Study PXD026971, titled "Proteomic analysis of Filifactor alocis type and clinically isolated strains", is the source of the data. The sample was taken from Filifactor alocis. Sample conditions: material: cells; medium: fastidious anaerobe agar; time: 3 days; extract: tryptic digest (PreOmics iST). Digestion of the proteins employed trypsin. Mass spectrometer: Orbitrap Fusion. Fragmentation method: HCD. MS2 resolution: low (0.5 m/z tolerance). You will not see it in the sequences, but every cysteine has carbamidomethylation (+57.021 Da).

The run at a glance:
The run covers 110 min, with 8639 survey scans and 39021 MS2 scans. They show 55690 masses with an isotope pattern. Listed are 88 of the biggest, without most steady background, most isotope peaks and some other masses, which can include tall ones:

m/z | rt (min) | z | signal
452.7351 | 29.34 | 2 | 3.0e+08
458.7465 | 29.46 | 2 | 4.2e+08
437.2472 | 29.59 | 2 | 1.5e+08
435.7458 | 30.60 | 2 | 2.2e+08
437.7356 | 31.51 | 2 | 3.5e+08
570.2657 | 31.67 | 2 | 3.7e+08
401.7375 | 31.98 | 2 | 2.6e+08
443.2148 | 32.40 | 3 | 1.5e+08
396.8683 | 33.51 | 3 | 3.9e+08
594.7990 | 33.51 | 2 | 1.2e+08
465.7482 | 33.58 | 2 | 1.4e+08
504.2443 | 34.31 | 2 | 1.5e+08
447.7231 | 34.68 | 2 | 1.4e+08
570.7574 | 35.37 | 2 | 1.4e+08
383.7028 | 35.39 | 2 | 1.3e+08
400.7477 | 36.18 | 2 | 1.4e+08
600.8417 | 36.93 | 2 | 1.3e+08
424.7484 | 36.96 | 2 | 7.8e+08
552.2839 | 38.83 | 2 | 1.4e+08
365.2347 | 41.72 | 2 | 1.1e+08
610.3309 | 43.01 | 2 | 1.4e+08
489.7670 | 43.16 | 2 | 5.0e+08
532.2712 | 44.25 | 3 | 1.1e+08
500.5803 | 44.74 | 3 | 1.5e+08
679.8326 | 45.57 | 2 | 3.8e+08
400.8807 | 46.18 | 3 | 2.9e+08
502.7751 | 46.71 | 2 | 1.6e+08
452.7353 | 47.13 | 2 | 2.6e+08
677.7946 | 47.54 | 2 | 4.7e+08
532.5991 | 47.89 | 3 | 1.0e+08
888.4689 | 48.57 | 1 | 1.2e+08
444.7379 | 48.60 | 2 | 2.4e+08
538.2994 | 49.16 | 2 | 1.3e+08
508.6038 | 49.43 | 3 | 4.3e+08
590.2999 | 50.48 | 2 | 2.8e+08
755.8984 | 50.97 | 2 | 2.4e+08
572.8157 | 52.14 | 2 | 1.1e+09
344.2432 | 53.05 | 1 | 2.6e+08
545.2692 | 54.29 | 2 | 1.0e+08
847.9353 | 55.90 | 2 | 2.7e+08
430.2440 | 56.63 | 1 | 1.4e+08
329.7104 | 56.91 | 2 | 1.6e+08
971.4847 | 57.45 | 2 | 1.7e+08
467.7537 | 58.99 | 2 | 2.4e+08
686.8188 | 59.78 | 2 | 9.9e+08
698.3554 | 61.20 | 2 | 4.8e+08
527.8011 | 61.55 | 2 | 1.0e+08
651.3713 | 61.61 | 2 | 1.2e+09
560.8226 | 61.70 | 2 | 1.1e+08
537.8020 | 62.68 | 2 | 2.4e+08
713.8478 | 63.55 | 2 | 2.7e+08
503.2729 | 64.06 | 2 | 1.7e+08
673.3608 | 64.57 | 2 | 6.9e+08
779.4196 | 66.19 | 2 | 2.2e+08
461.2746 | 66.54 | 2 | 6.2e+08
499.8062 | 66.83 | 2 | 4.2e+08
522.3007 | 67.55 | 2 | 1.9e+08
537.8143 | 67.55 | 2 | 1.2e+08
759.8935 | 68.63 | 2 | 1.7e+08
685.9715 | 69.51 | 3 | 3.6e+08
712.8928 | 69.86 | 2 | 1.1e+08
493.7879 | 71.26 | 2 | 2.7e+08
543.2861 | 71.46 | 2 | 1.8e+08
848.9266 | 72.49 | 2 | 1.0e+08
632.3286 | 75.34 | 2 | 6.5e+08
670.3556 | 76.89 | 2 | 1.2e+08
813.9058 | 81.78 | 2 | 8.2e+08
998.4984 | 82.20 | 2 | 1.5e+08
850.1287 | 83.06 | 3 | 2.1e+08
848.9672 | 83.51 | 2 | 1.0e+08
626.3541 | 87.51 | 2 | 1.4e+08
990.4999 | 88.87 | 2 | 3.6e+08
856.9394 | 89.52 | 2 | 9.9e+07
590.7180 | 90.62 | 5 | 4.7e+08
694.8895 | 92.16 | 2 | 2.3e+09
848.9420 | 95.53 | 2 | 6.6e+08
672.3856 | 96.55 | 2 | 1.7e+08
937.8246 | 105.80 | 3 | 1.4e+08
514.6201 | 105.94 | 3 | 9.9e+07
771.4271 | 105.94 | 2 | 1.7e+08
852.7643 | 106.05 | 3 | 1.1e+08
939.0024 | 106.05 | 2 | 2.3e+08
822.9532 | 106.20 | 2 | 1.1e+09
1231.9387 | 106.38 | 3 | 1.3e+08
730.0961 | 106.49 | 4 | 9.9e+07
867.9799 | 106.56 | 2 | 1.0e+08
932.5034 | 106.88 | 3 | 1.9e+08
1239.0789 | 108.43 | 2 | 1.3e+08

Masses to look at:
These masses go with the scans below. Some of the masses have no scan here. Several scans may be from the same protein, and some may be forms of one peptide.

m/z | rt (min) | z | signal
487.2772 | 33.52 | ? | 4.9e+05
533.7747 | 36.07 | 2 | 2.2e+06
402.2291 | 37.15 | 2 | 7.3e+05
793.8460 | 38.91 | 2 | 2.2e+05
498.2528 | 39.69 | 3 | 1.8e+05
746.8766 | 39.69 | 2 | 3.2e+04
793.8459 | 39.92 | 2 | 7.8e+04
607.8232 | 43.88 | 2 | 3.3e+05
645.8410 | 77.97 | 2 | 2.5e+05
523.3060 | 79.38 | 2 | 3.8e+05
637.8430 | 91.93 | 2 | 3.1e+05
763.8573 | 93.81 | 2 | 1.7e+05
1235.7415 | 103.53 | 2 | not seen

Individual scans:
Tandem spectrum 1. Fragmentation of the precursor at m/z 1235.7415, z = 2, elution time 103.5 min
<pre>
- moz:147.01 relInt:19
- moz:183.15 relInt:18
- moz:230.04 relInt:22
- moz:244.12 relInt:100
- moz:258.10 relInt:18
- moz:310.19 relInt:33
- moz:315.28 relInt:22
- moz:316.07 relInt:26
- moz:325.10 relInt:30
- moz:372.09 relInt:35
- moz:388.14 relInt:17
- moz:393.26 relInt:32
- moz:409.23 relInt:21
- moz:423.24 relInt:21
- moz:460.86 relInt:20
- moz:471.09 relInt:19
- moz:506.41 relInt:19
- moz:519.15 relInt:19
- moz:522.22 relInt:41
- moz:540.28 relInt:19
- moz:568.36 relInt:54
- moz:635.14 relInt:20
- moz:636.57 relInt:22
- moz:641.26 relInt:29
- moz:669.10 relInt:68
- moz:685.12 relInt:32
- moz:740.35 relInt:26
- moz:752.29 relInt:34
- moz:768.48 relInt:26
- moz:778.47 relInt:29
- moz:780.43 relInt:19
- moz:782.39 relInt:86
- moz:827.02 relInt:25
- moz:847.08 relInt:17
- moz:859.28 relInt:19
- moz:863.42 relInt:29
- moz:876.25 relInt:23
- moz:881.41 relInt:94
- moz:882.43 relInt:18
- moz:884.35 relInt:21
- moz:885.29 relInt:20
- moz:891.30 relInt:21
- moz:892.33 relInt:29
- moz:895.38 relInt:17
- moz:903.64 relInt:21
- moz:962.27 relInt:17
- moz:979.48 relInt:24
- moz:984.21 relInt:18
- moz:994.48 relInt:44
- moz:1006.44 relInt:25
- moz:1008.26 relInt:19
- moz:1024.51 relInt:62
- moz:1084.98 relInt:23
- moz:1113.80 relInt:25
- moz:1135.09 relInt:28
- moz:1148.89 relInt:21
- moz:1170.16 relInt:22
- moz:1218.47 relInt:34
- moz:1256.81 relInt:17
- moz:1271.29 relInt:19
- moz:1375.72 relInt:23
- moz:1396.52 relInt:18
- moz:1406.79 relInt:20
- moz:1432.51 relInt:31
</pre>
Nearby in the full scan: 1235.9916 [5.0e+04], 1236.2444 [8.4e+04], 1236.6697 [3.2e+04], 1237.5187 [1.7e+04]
Explained peaks: none made
Peptide matches: no peptide assigned

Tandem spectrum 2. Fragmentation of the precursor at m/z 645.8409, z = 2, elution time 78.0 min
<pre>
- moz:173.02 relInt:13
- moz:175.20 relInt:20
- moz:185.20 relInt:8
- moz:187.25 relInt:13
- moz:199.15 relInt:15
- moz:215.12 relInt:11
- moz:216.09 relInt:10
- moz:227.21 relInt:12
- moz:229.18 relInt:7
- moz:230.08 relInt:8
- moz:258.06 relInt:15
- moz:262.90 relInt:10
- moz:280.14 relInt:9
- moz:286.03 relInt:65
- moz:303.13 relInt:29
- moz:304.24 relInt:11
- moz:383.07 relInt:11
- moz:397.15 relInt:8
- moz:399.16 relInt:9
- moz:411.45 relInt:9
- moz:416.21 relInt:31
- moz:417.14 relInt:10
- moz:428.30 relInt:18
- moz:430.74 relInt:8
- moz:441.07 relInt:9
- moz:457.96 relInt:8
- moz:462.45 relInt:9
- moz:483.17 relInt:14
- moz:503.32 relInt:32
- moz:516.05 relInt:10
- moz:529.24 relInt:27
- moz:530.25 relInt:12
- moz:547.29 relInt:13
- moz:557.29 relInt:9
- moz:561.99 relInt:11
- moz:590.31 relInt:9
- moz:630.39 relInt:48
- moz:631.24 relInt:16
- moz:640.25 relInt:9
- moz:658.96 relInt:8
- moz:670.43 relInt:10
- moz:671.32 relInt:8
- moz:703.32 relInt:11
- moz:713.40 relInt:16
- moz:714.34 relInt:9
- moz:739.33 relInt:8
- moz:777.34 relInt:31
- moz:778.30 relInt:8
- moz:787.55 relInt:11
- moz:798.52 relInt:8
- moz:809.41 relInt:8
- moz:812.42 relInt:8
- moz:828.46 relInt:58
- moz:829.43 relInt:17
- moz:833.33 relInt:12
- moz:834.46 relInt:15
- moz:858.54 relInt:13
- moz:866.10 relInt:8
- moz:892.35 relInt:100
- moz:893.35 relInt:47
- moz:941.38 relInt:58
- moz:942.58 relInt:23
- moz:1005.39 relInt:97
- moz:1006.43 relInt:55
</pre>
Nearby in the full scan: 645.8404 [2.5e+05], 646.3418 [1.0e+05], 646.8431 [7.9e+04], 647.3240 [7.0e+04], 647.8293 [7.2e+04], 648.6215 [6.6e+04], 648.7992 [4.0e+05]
Explained peaks: y2 +QR (303.13), y3 +I (416.21), y4 +L (529.24), y5 +T (630.39), y6 +M(+15.99) (777.34), y7 +D (892.35), y8 +L (1005.39), y8(2+) (503.32), b2 +DG (173.02), b3 +I (286.03), b4 +L (399.16), a3 (258.06), y3 isotope (417.14), y4 isotope (530.25), y5 isotope (631.24), y6 isotope (778.30), y7 isotope (893.35), y8 isotope (1006.43)
Peptide matches: {"DGILDM(+15.99)TLIQR": 0.99}
Protein: Thymidylate synthase (thyA, D6GQY7)

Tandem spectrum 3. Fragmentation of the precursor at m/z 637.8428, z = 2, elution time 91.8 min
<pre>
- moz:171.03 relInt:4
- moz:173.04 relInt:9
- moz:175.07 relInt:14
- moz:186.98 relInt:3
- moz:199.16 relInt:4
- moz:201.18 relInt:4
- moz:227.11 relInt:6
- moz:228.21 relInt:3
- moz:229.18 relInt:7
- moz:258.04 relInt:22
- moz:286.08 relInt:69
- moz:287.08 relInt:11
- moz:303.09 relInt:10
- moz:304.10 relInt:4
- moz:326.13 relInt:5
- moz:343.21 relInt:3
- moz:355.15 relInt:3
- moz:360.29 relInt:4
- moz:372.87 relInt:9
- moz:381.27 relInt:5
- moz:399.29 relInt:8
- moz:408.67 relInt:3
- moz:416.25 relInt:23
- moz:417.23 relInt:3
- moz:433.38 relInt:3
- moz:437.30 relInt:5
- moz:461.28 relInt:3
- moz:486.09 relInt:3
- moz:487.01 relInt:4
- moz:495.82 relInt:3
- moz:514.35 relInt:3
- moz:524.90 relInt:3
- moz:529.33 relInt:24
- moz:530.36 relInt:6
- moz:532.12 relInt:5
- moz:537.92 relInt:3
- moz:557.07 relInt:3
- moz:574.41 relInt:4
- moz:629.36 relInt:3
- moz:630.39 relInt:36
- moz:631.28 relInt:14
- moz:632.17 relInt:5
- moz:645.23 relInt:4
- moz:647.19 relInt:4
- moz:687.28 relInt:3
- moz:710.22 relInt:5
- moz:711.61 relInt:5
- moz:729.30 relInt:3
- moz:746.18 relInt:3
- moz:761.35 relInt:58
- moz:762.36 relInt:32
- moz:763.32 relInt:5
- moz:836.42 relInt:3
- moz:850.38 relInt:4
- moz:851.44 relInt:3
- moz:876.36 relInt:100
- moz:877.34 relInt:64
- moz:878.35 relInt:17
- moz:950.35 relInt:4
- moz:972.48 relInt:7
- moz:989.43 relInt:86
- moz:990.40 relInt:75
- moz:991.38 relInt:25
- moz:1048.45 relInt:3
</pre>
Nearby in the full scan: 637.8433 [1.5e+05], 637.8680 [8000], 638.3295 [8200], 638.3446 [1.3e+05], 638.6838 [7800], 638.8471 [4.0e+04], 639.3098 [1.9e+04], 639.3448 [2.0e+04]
Against scan 2, this peptide measures about 16.00 Da lighter. Recurring here: scan 2's b2, b3, y2, y3, y4 and y5. Moved by the same mass: that scan's y6 to 761.35, y7 to 876.36, y8 to 989.43.
Explained peaks: y1 +R (175.07), y2 +Q (303.09), y3 +I (416.25), y4 +L (529.33), y5 +T (630.39), y6 +M (761.35), y7 +D (876.36), y8 +L (989.43), b2 +DG (173.04), b3 +I (286.08), b5 +LD (514.35), b6 +M (645.23), a3 (258.04), b4 or y3-NH3 (399.29), y3 isotope (417.23), y4 isotope (530.36), y5 isotope (631.28), y6 isotope (762.36), y7 isotope (877.34)
Peptide matches: {"DGILDMTLIQR": 0.99}
Protein: Thymidylate synthase (thyA, D6GQY7)

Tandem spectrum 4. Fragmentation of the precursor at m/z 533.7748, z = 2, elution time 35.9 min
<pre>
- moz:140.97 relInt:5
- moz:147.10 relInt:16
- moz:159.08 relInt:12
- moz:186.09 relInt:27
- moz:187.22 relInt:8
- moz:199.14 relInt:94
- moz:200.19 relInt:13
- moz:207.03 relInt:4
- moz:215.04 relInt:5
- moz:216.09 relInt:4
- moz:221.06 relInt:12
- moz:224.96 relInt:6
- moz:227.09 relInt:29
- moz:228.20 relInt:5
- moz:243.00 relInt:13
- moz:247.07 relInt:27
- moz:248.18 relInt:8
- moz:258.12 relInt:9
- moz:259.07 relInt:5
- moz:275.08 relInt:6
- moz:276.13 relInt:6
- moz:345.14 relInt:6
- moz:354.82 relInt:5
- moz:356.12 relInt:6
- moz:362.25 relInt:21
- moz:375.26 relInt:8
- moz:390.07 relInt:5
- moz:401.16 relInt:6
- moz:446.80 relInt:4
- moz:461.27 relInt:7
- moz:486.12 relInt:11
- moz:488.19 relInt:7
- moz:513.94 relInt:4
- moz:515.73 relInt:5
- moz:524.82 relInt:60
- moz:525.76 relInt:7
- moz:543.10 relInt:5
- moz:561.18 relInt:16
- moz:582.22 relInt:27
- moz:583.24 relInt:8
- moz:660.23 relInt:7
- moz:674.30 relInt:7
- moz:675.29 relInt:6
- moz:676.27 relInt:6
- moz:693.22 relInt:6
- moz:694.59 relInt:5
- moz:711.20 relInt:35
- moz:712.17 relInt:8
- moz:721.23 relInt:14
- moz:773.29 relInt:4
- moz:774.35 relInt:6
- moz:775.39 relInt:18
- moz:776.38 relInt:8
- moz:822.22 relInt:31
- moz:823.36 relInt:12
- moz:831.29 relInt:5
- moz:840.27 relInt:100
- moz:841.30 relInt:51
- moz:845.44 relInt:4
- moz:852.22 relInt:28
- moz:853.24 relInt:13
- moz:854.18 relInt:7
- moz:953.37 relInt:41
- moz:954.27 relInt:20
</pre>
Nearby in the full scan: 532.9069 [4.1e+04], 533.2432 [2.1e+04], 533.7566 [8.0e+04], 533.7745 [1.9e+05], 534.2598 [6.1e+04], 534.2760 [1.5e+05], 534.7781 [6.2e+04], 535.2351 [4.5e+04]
Explained peaks: y1 +K (147.10), y3 +NT (362.25), y5 +GY (582.22), y6 +E (711.20), y7 +E (840.27), y8 +L (953.37), b2 +IL (227.09), b3 +E (356.12), y3-NH3 (345.14), y6-H2O (693.22), a2 (199.14), prec-H2O(2+) (524.82), y5 isotope (583.24), y6 isotope (712.17), y7 isotope (841.30), y8 isotope (954.27)
Peptide matches: {"ILEEGYNTK": 0.99}
Protein: Thymidylate synthase (thyA, D6GQY7)

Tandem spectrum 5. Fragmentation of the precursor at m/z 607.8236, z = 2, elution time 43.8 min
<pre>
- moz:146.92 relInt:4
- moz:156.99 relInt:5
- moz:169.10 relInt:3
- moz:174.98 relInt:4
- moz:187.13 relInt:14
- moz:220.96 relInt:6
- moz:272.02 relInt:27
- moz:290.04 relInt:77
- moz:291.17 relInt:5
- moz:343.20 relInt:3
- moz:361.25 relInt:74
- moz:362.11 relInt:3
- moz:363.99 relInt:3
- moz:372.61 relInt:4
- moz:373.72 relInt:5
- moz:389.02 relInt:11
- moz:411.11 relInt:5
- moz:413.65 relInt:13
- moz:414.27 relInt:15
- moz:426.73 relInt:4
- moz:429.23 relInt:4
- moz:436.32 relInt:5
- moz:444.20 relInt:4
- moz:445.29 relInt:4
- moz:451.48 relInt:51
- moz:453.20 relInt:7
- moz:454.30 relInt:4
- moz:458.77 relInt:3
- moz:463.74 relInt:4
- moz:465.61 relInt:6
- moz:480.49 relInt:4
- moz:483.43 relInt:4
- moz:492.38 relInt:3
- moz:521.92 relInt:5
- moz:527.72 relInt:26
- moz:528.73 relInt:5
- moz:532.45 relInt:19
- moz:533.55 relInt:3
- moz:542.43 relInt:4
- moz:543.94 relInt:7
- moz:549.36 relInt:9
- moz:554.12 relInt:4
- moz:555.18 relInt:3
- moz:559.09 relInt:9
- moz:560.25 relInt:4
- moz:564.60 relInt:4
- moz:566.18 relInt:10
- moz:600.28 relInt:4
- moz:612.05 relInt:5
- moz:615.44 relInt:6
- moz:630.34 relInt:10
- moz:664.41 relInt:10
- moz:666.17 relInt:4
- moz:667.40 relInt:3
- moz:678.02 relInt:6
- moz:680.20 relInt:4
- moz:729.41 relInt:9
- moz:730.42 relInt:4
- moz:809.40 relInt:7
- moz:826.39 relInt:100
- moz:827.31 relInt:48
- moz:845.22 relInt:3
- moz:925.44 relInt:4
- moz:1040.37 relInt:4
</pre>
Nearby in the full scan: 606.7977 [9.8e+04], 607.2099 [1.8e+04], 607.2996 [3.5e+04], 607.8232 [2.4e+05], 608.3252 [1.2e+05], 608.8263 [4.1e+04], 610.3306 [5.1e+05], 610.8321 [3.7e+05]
Explained peaks: y4 (445.29), y5 +N (559.09), y6 +A (630.34), y7 +V (729.41), y8 +P (826.39), y8(2+) (413.65), y9 +V (925.44), b2 +SS (174.98), b3 +D (290.04), b4 +V (389.02), y8-NH3 (809.40), b2-H2O (156.99), b3-H2O (272.02), y5 isotope (560.25), y7 isotope (730.42), y8 isotope (827.31)
Peptide matches: {"SSDVPVANAINK": 0.99}
Protein: Thymidylate synthase (thyA, D6GQY7)

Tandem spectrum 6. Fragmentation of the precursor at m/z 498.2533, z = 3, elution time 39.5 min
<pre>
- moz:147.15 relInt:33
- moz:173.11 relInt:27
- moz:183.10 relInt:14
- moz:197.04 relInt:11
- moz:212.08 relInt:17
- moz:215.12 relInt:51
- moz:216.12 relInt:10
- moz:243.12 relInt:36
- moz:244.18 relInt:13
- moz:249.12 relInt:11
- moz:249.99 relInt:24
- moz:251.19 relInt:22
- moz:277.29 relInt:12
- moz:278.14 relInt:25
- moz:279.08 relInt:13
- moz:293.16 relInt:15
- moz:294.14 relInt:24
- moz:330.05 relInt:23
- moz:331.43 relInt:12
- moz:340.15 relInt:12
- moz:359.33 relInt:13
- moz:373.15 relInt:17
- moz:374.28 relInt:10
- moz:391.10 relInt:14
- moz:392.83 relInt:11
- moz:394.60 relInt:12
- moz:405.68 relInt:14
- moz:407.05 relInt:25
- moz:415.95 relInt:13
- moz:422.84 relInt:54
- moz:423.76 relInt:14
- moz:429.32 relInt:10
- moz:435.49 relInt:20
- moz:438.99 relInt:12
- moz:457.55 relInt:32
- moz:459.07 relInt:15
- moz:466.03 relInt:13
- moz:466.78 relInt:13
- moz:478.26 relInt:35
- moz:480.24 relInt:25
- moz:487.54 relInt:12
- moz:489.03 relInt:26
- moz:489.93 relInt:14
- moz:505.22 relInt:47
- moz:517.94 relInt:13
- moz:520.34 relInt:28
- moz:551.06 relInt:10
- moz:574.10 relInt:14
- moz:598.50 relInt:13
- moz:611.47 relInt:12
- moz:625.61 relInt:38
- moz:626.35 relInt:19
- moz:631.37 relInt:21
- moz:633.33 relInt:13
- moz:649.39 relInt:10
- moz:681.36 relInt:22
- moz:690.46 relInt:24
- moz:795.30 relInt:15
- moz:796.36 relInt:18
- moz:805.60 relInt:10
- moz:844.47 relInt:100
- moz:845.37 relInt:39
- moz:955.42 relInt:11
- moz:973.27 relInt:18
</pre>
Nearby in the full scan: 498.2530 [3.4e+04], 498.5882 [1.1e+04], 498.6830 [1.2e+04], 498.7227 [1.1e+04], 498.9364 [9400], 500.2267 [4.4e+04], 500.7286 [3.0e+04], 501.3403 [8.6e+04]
Explained peaks: y1 +K (147.15), y2 +F (294.14), y4 +PN (505.22), y5 +K (633.33), y7 +PN (844.47), y7(2+) (422.84), y8(2+) +E (487.54), y10(2+) +NY (625.61), y11(2+) +E (690.46), b2 +LE (243.12), y8-H2O(2+) (478.26), b3-NH3 (340.15), a2 (215.12), y7 isotope (845.37)
Peptide matches: {"LENYEPNKPNFK": 0.99}
Protein: Thymidylate synthase (thyA, D6GQY7)

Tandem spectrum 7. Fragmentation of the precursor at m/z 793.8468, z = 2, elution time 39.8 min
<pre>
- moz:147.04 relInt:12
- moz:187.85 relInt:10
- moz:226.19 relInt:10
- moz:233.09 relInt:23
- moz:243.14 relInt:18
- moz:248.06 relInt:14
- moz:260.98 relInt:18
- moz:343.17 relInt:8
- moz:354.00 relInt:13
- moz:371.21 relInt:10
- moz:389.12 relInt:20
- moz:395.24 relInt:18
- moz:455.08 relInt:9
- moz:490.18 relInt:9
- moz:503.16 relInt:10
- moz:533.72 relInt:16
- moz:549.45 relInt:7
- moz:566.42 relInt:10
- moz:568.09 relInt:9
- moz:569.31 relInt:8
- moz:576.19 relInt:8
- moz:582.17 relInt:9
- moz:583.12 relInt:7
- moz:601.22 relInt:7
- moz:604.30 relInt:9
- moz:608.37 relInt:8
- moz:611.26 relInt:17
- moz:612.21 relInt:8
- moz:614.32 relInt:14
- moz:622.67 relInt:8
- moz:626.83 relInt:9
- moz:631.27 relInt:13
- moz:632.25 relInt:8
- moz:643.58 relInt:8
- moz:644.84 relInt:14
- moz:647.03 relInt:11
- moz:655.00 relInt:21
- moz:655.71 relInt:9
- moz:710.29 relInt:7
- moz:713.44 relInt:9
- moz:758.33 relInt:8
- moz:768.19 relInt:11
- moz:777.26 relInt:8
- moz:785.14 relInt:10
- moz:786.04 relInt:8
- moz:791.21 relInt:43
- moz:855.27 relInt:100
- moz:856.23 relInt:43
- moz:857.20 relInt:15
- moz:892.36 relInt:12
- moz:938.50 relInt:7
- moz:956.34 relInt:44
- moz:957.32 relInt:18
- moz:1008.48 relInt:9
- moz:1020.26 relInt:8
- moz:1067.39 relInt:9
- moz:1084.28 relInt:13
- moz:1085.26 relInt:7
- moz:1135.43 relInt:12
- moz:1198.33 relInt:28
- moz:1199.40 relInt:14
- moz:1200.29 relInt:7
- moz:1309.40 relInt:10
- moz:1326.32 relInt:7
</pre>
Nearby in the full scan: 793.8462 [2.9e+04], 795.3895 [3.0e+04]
Explained peaks: y1 +K (147.04), y2 +T (248.06), y3 +F (395.24), y5 +SE (611.26), y6 +M(+15.99) (758.33), y7 +P (855.27), y8 +T (956.34), y9 +Q (1084.28), y10 +N (1198.33), y11 +Q (1326.32), b2 +ME (260.98), b3 +Q (389.12), b4 +N (503.16), b5 +Q (631.27), y8-H2O (938.50), y9-NH3 (1067.39), y11-NH3 (1309.40), b5-NH3 (614.32), a2 (233.09), y5 isotope (612.21), y7 isotope (856.23), y8 isotope (957.32), y9 isotope (1085.26), y10 isotope (1199.40)
Peptide matches: {"MEQNQTPM(+15.99)SEFTK": 0.99}
Protein: Lysine--tRNA ligase (lysS, D6GRE2)

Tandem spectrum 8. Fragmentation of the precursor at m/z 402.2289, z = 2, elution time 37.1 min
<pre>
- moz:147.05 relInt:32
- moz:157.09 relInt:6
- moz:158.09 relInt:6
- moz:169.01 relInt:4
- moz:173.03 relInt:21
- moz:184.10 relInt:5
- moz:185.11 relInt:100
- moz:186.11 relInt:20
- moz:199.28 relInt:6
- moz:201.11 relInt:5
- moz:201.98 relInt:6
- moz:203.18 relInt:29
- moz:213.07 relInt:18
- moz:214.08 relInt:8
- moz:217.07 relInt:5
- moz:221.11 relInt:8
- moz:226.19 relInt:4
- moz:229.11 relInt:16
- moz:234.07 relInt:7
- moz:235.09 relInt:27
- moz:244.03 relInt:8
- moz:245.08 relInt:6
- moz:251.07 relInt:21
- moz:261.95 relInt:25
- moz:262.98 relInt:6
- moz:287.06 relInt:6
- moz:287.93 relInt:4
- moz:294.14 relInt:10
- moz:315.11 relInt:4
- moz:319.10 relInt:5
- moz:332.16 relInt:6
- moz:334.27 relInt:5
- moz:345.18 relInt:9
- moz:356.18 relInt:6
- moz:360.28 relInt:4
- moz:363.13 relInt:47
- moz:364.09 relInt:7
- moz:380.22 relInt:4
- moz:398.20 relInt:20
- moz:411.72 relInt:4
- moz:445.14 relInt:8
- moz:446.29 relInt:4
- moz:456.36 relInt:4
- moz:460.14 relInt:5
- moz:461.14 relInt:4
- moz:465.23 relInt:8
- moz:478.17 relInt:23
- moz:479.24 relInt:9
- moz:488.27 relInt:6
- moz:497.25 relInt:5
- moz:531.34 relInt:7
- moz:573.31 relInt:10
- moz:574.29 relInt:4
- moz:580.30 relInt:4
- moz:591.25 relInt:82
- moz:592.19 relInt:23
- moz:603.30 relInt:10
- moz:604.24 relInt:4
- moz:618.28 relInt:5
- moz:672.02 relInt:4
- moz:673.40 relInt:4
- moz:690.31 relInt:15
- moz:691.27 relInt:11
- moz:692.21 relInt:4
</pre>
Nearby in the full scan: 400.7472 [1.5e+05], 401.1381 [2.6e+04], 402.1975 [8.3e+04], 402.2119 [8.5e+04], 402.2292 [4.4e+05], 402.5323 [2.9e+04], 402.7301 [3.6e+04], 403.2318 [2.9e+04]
Explained peaks: y1 +K (147.05), y2 +D (261.95), y3 +T (363.13), y4 +D (478.17), y5 +L (591.25), y6 +V (690.31), b2 +LV (213.07), y2-H2O (244.03), y3-H2O (345.18), y4-H2O (460.14), a2 (185.11), y3 isotope (364.09), y4 isotope (479.24), y5 isotope (592.19)
Peptide matches: {"LVLDTDK": 0.99}
Protein: Thymidylate synthase (thyA, D6GQY7)

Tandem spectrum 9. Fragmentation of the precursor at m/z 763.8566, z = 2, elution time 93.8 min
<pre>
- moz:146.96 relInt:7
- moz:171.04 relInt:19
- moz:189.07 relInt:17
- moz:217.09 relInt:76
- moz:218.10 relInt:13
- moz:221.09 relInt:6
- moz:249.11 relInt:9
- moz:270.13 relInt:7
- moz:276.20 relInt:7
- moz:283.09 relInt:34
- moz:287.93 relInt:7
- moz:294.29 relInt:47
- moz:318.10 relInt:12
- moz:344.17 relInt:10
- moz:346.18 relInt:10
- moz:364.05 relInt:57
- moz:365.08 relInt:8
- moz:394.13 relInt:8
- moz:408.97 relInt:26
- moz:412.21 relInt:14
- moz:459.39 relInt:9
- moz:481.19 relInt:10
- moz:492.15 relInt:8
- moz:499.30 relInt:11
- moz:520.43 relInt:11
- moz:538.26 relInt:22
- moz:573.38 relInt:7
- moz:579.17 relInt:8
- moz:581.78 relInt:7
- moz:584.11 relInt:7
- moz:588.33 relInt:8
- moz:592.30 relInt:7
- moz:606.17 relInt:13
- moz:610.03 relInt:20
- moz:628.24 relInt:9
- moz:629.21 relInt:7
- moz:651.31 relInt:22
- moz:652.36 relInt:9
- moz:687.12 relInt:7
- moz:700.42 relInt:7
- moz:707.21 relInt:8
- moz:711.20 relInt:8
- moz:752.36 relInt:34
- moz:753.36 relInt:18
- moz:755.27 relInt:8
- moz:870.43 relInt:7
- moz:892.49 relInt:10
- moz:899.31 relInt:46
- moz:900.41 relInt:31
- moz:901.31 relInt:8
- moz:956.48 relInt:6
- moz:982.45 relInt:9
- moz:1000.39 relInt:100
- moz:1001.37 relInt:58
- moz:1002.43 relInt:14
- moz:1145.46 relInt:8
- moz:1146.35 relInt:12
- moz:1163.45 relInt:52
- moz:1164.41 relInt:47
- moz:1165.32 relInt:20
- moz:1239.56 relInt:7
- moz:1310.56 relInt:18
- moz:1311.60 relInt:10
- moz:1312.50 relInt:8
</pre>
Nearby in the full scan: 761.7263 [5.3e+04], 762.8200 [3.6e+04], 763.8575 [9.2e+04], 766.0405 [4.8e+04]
Explained peaks: y1 +K (146.96), y2 +F (294.29), y4 +ED (538.26), y5 +L (651.31), y6 +T (752.36), y7 +F (899.31), y8 +T (1000.39), y9 +Y (1163.45), y10 +F (1310.56), b2 +TD (217.09), b3 +F (364.05), b5 +YT (628.24), y2-H2O (276.20), y8-H2O (982.45), y9-H2O (1145.46), y9-H2O(2+) (573.38), b3-H2O (346.18), a2 (189.07), b3 isotope (365.08), y5 isotope (652.36), y6 isotope (753.36), y7 isotope (900.41), y8 isotope (1001.37), y9 isotope (1164.41), y10 isotope (1311.60)
Peptide matches: {"TDFYTFTLEDFK": 0.99}
Protein: Thymidylate synthase (thyA, D6GQY7)

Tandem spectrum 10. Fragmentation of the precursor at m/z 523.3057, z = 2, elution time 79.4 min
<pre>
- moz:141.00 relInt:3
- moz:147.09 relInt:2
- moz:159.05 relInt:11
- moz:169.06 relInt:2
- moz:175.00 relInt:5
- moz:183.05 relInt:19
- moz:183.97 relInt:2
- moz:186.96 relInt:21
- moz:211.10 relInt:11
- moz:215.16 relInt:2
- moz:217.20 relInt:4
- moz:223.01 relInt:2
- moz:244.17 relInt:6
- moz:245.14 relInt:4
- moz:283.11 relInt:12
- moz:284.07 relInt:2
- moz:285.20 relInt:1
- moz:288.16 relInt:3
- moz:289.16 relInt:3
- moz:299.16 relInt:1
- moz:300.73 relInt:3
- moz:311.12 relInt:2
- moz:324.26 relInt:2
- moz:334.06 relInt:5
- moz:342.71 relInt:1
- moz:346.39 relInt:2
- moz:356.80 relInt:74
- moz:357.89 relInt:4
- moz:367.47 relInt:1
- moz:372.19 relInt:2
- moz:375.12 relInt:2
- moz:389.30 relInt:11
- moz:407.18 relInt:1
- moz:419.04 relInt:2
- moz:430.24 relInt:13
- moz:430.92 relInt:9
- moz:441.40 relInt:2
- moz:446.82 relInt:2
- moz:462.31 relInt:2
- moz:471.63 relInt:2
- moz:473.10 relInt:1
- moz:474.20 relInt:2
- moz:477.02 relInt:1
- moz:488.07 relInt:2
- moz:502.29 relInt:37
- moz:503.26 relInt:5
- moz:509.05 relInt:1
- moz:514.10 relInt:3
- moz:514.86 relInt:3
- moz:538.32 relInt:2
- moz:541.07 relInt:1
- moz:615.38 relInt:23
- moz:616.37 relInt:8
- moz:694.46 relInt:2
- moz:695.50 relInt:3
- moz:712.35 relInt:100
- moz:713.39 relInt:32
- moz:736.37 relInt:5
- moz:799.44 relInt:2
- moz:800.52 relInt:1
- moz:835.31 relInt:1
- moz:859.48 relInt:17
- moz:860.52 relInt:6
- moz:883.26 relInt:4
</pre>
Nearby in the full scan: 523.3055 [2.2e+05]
Explained peaks: y1 +R (175.00), y2 +L (288.16), y3 +T (389.30), y4 +L (502.29), y5 +I (615.38), y6 +P (712.35), y6(2+) (356.80), y7 +F (859.48), y7(2+) (430.24), b2 +GE (186.96), b3 +F (334.06), y3-NH3 (372.19), y6-H2O (694.46), a2 (159.05), y4 isotope (503.26), y5 isotope (616.37), y6 isotope (713.39), y7 isotope (860.52)
Peptide matches: {"GEFPILTLR": 0.99}
Protein: Thymidylate synthase (thyA, D6GQY7)

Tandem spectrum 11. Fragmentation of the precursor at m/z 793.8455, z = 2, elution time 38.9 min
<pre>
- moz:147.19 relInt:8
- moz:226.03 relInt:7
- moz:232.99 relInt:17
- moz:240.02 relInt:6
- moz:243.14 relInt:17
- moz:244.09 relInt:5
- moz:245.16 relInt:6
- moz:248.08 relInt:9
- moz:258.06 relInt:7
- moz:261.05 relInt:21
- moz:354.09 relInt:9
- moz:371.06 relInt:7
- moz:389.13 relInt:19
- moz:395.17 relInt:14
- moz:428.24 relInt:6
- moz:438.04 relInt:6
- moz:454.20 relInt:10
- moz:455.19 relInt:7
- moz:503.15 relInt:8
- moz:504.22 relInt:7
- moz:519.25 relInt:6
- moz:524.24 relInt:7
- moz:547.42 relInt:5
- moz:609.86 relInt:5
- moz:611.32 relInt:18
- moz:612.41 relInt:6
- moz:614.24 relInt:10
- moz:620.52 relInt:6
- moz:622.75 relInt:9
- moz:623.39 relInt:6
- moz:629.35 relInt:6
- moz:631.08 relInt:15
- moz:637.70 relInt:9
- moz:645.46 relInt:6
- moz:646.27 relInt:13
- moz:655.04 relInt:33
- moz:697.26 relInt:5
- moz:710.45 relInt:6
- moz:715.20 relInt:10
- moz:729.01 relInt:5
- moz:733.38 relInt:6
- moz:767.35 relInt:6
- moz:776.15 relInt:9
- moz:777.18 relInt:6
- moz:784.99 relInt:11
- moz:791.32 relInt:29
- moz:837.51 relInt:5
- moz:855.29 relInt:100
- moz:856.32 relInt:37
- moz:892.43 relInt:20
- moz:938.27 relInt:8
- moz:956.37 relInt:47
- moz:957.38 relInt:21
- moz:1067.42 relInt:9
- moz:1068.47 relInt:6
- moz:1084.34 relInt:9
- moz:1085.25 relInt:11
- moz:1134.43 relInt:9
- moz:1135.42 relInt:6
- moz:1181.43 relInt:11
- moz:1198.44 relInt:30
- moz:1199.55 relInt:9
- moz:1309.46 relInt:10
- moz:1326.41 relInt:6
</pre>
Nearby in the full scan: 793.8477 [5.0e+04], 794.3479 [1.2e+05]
The same precursor as scan 7. The peaks in common include that scan's y2, y3, y5, y7, y8, y9, y10 and y11.
Explained peaks: y1 +K (147.19), y2 +T (248.08), y3 +F (395.17), y4 +E (524.24), y5 +S (611.32), y7 +PM(+15.99) (855.29), y7(2+) (428.24), y8 +T (956.37), y9 +Q (1084.34), y10 +N (1198.44), y11 +Q (1326.41), b2 +ME (261.05), b3 +Q (389.13), b4 +N (503.15), b5 +Q (631.08), y9-NH3 (1067.42), y10-NH3 (1181.43), y11-NH3 (1309.46), b2-H2O (243.14), b3-H2O (371.06), b5-NH3 (614.24), b6-NH3 (715.20), a2 (232.99), prec-H2O(2+) (784.99), y5 isotope (612.41), y7 isotope (856.32), y8 isotope (957.38), y9-NH3 isotope (1068.47), y10 isotope (1199.55)
Peptide matches: {"MEQNQTPM(+15.99)SEFTK": 0.98}
Protein: Lysine--tRNA ligase (lysS, D6GRE2)

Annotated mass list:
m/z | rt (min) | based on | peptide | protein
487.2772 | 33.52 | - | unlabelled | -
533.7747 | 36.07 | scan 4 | ILEEGYNTK | thyA
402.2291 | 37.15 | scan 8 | LVLDTDK | thyA
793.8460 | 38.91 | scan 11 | MEQNQTPM(+15.99)SEFTK | lysS
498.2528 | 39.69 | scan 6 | LENYEPNKPNFK | thyA
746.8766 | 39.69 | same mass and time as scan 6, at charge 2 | LENYEPNKPNFK | thyA
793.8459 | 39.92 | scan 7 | MEQNQTPM(+15.99)SEFTK | lysS
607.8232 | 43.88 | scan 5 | SSDVPVANAINK | thyA
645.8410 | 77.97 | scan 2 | DGILDM(+15.99)TLIQR | thyA
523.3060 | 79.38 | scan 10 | GEFPILTLR | thyA
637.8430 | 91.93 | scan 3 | DGILDMTLIQR | thyA
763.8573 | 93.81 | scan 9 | TDFYTFTLEDFK | thyA
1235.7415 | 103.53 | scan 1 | unlabelled | -

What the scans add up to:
- Scans 2, 3, 4, 5, 6, 8, 9 and 10: 7 peptides of Thymidylate synthase (thyA, D6GQY7). These scans cover residues 15-23, 54-62, 166-188 and 243-273 of its 278 residues.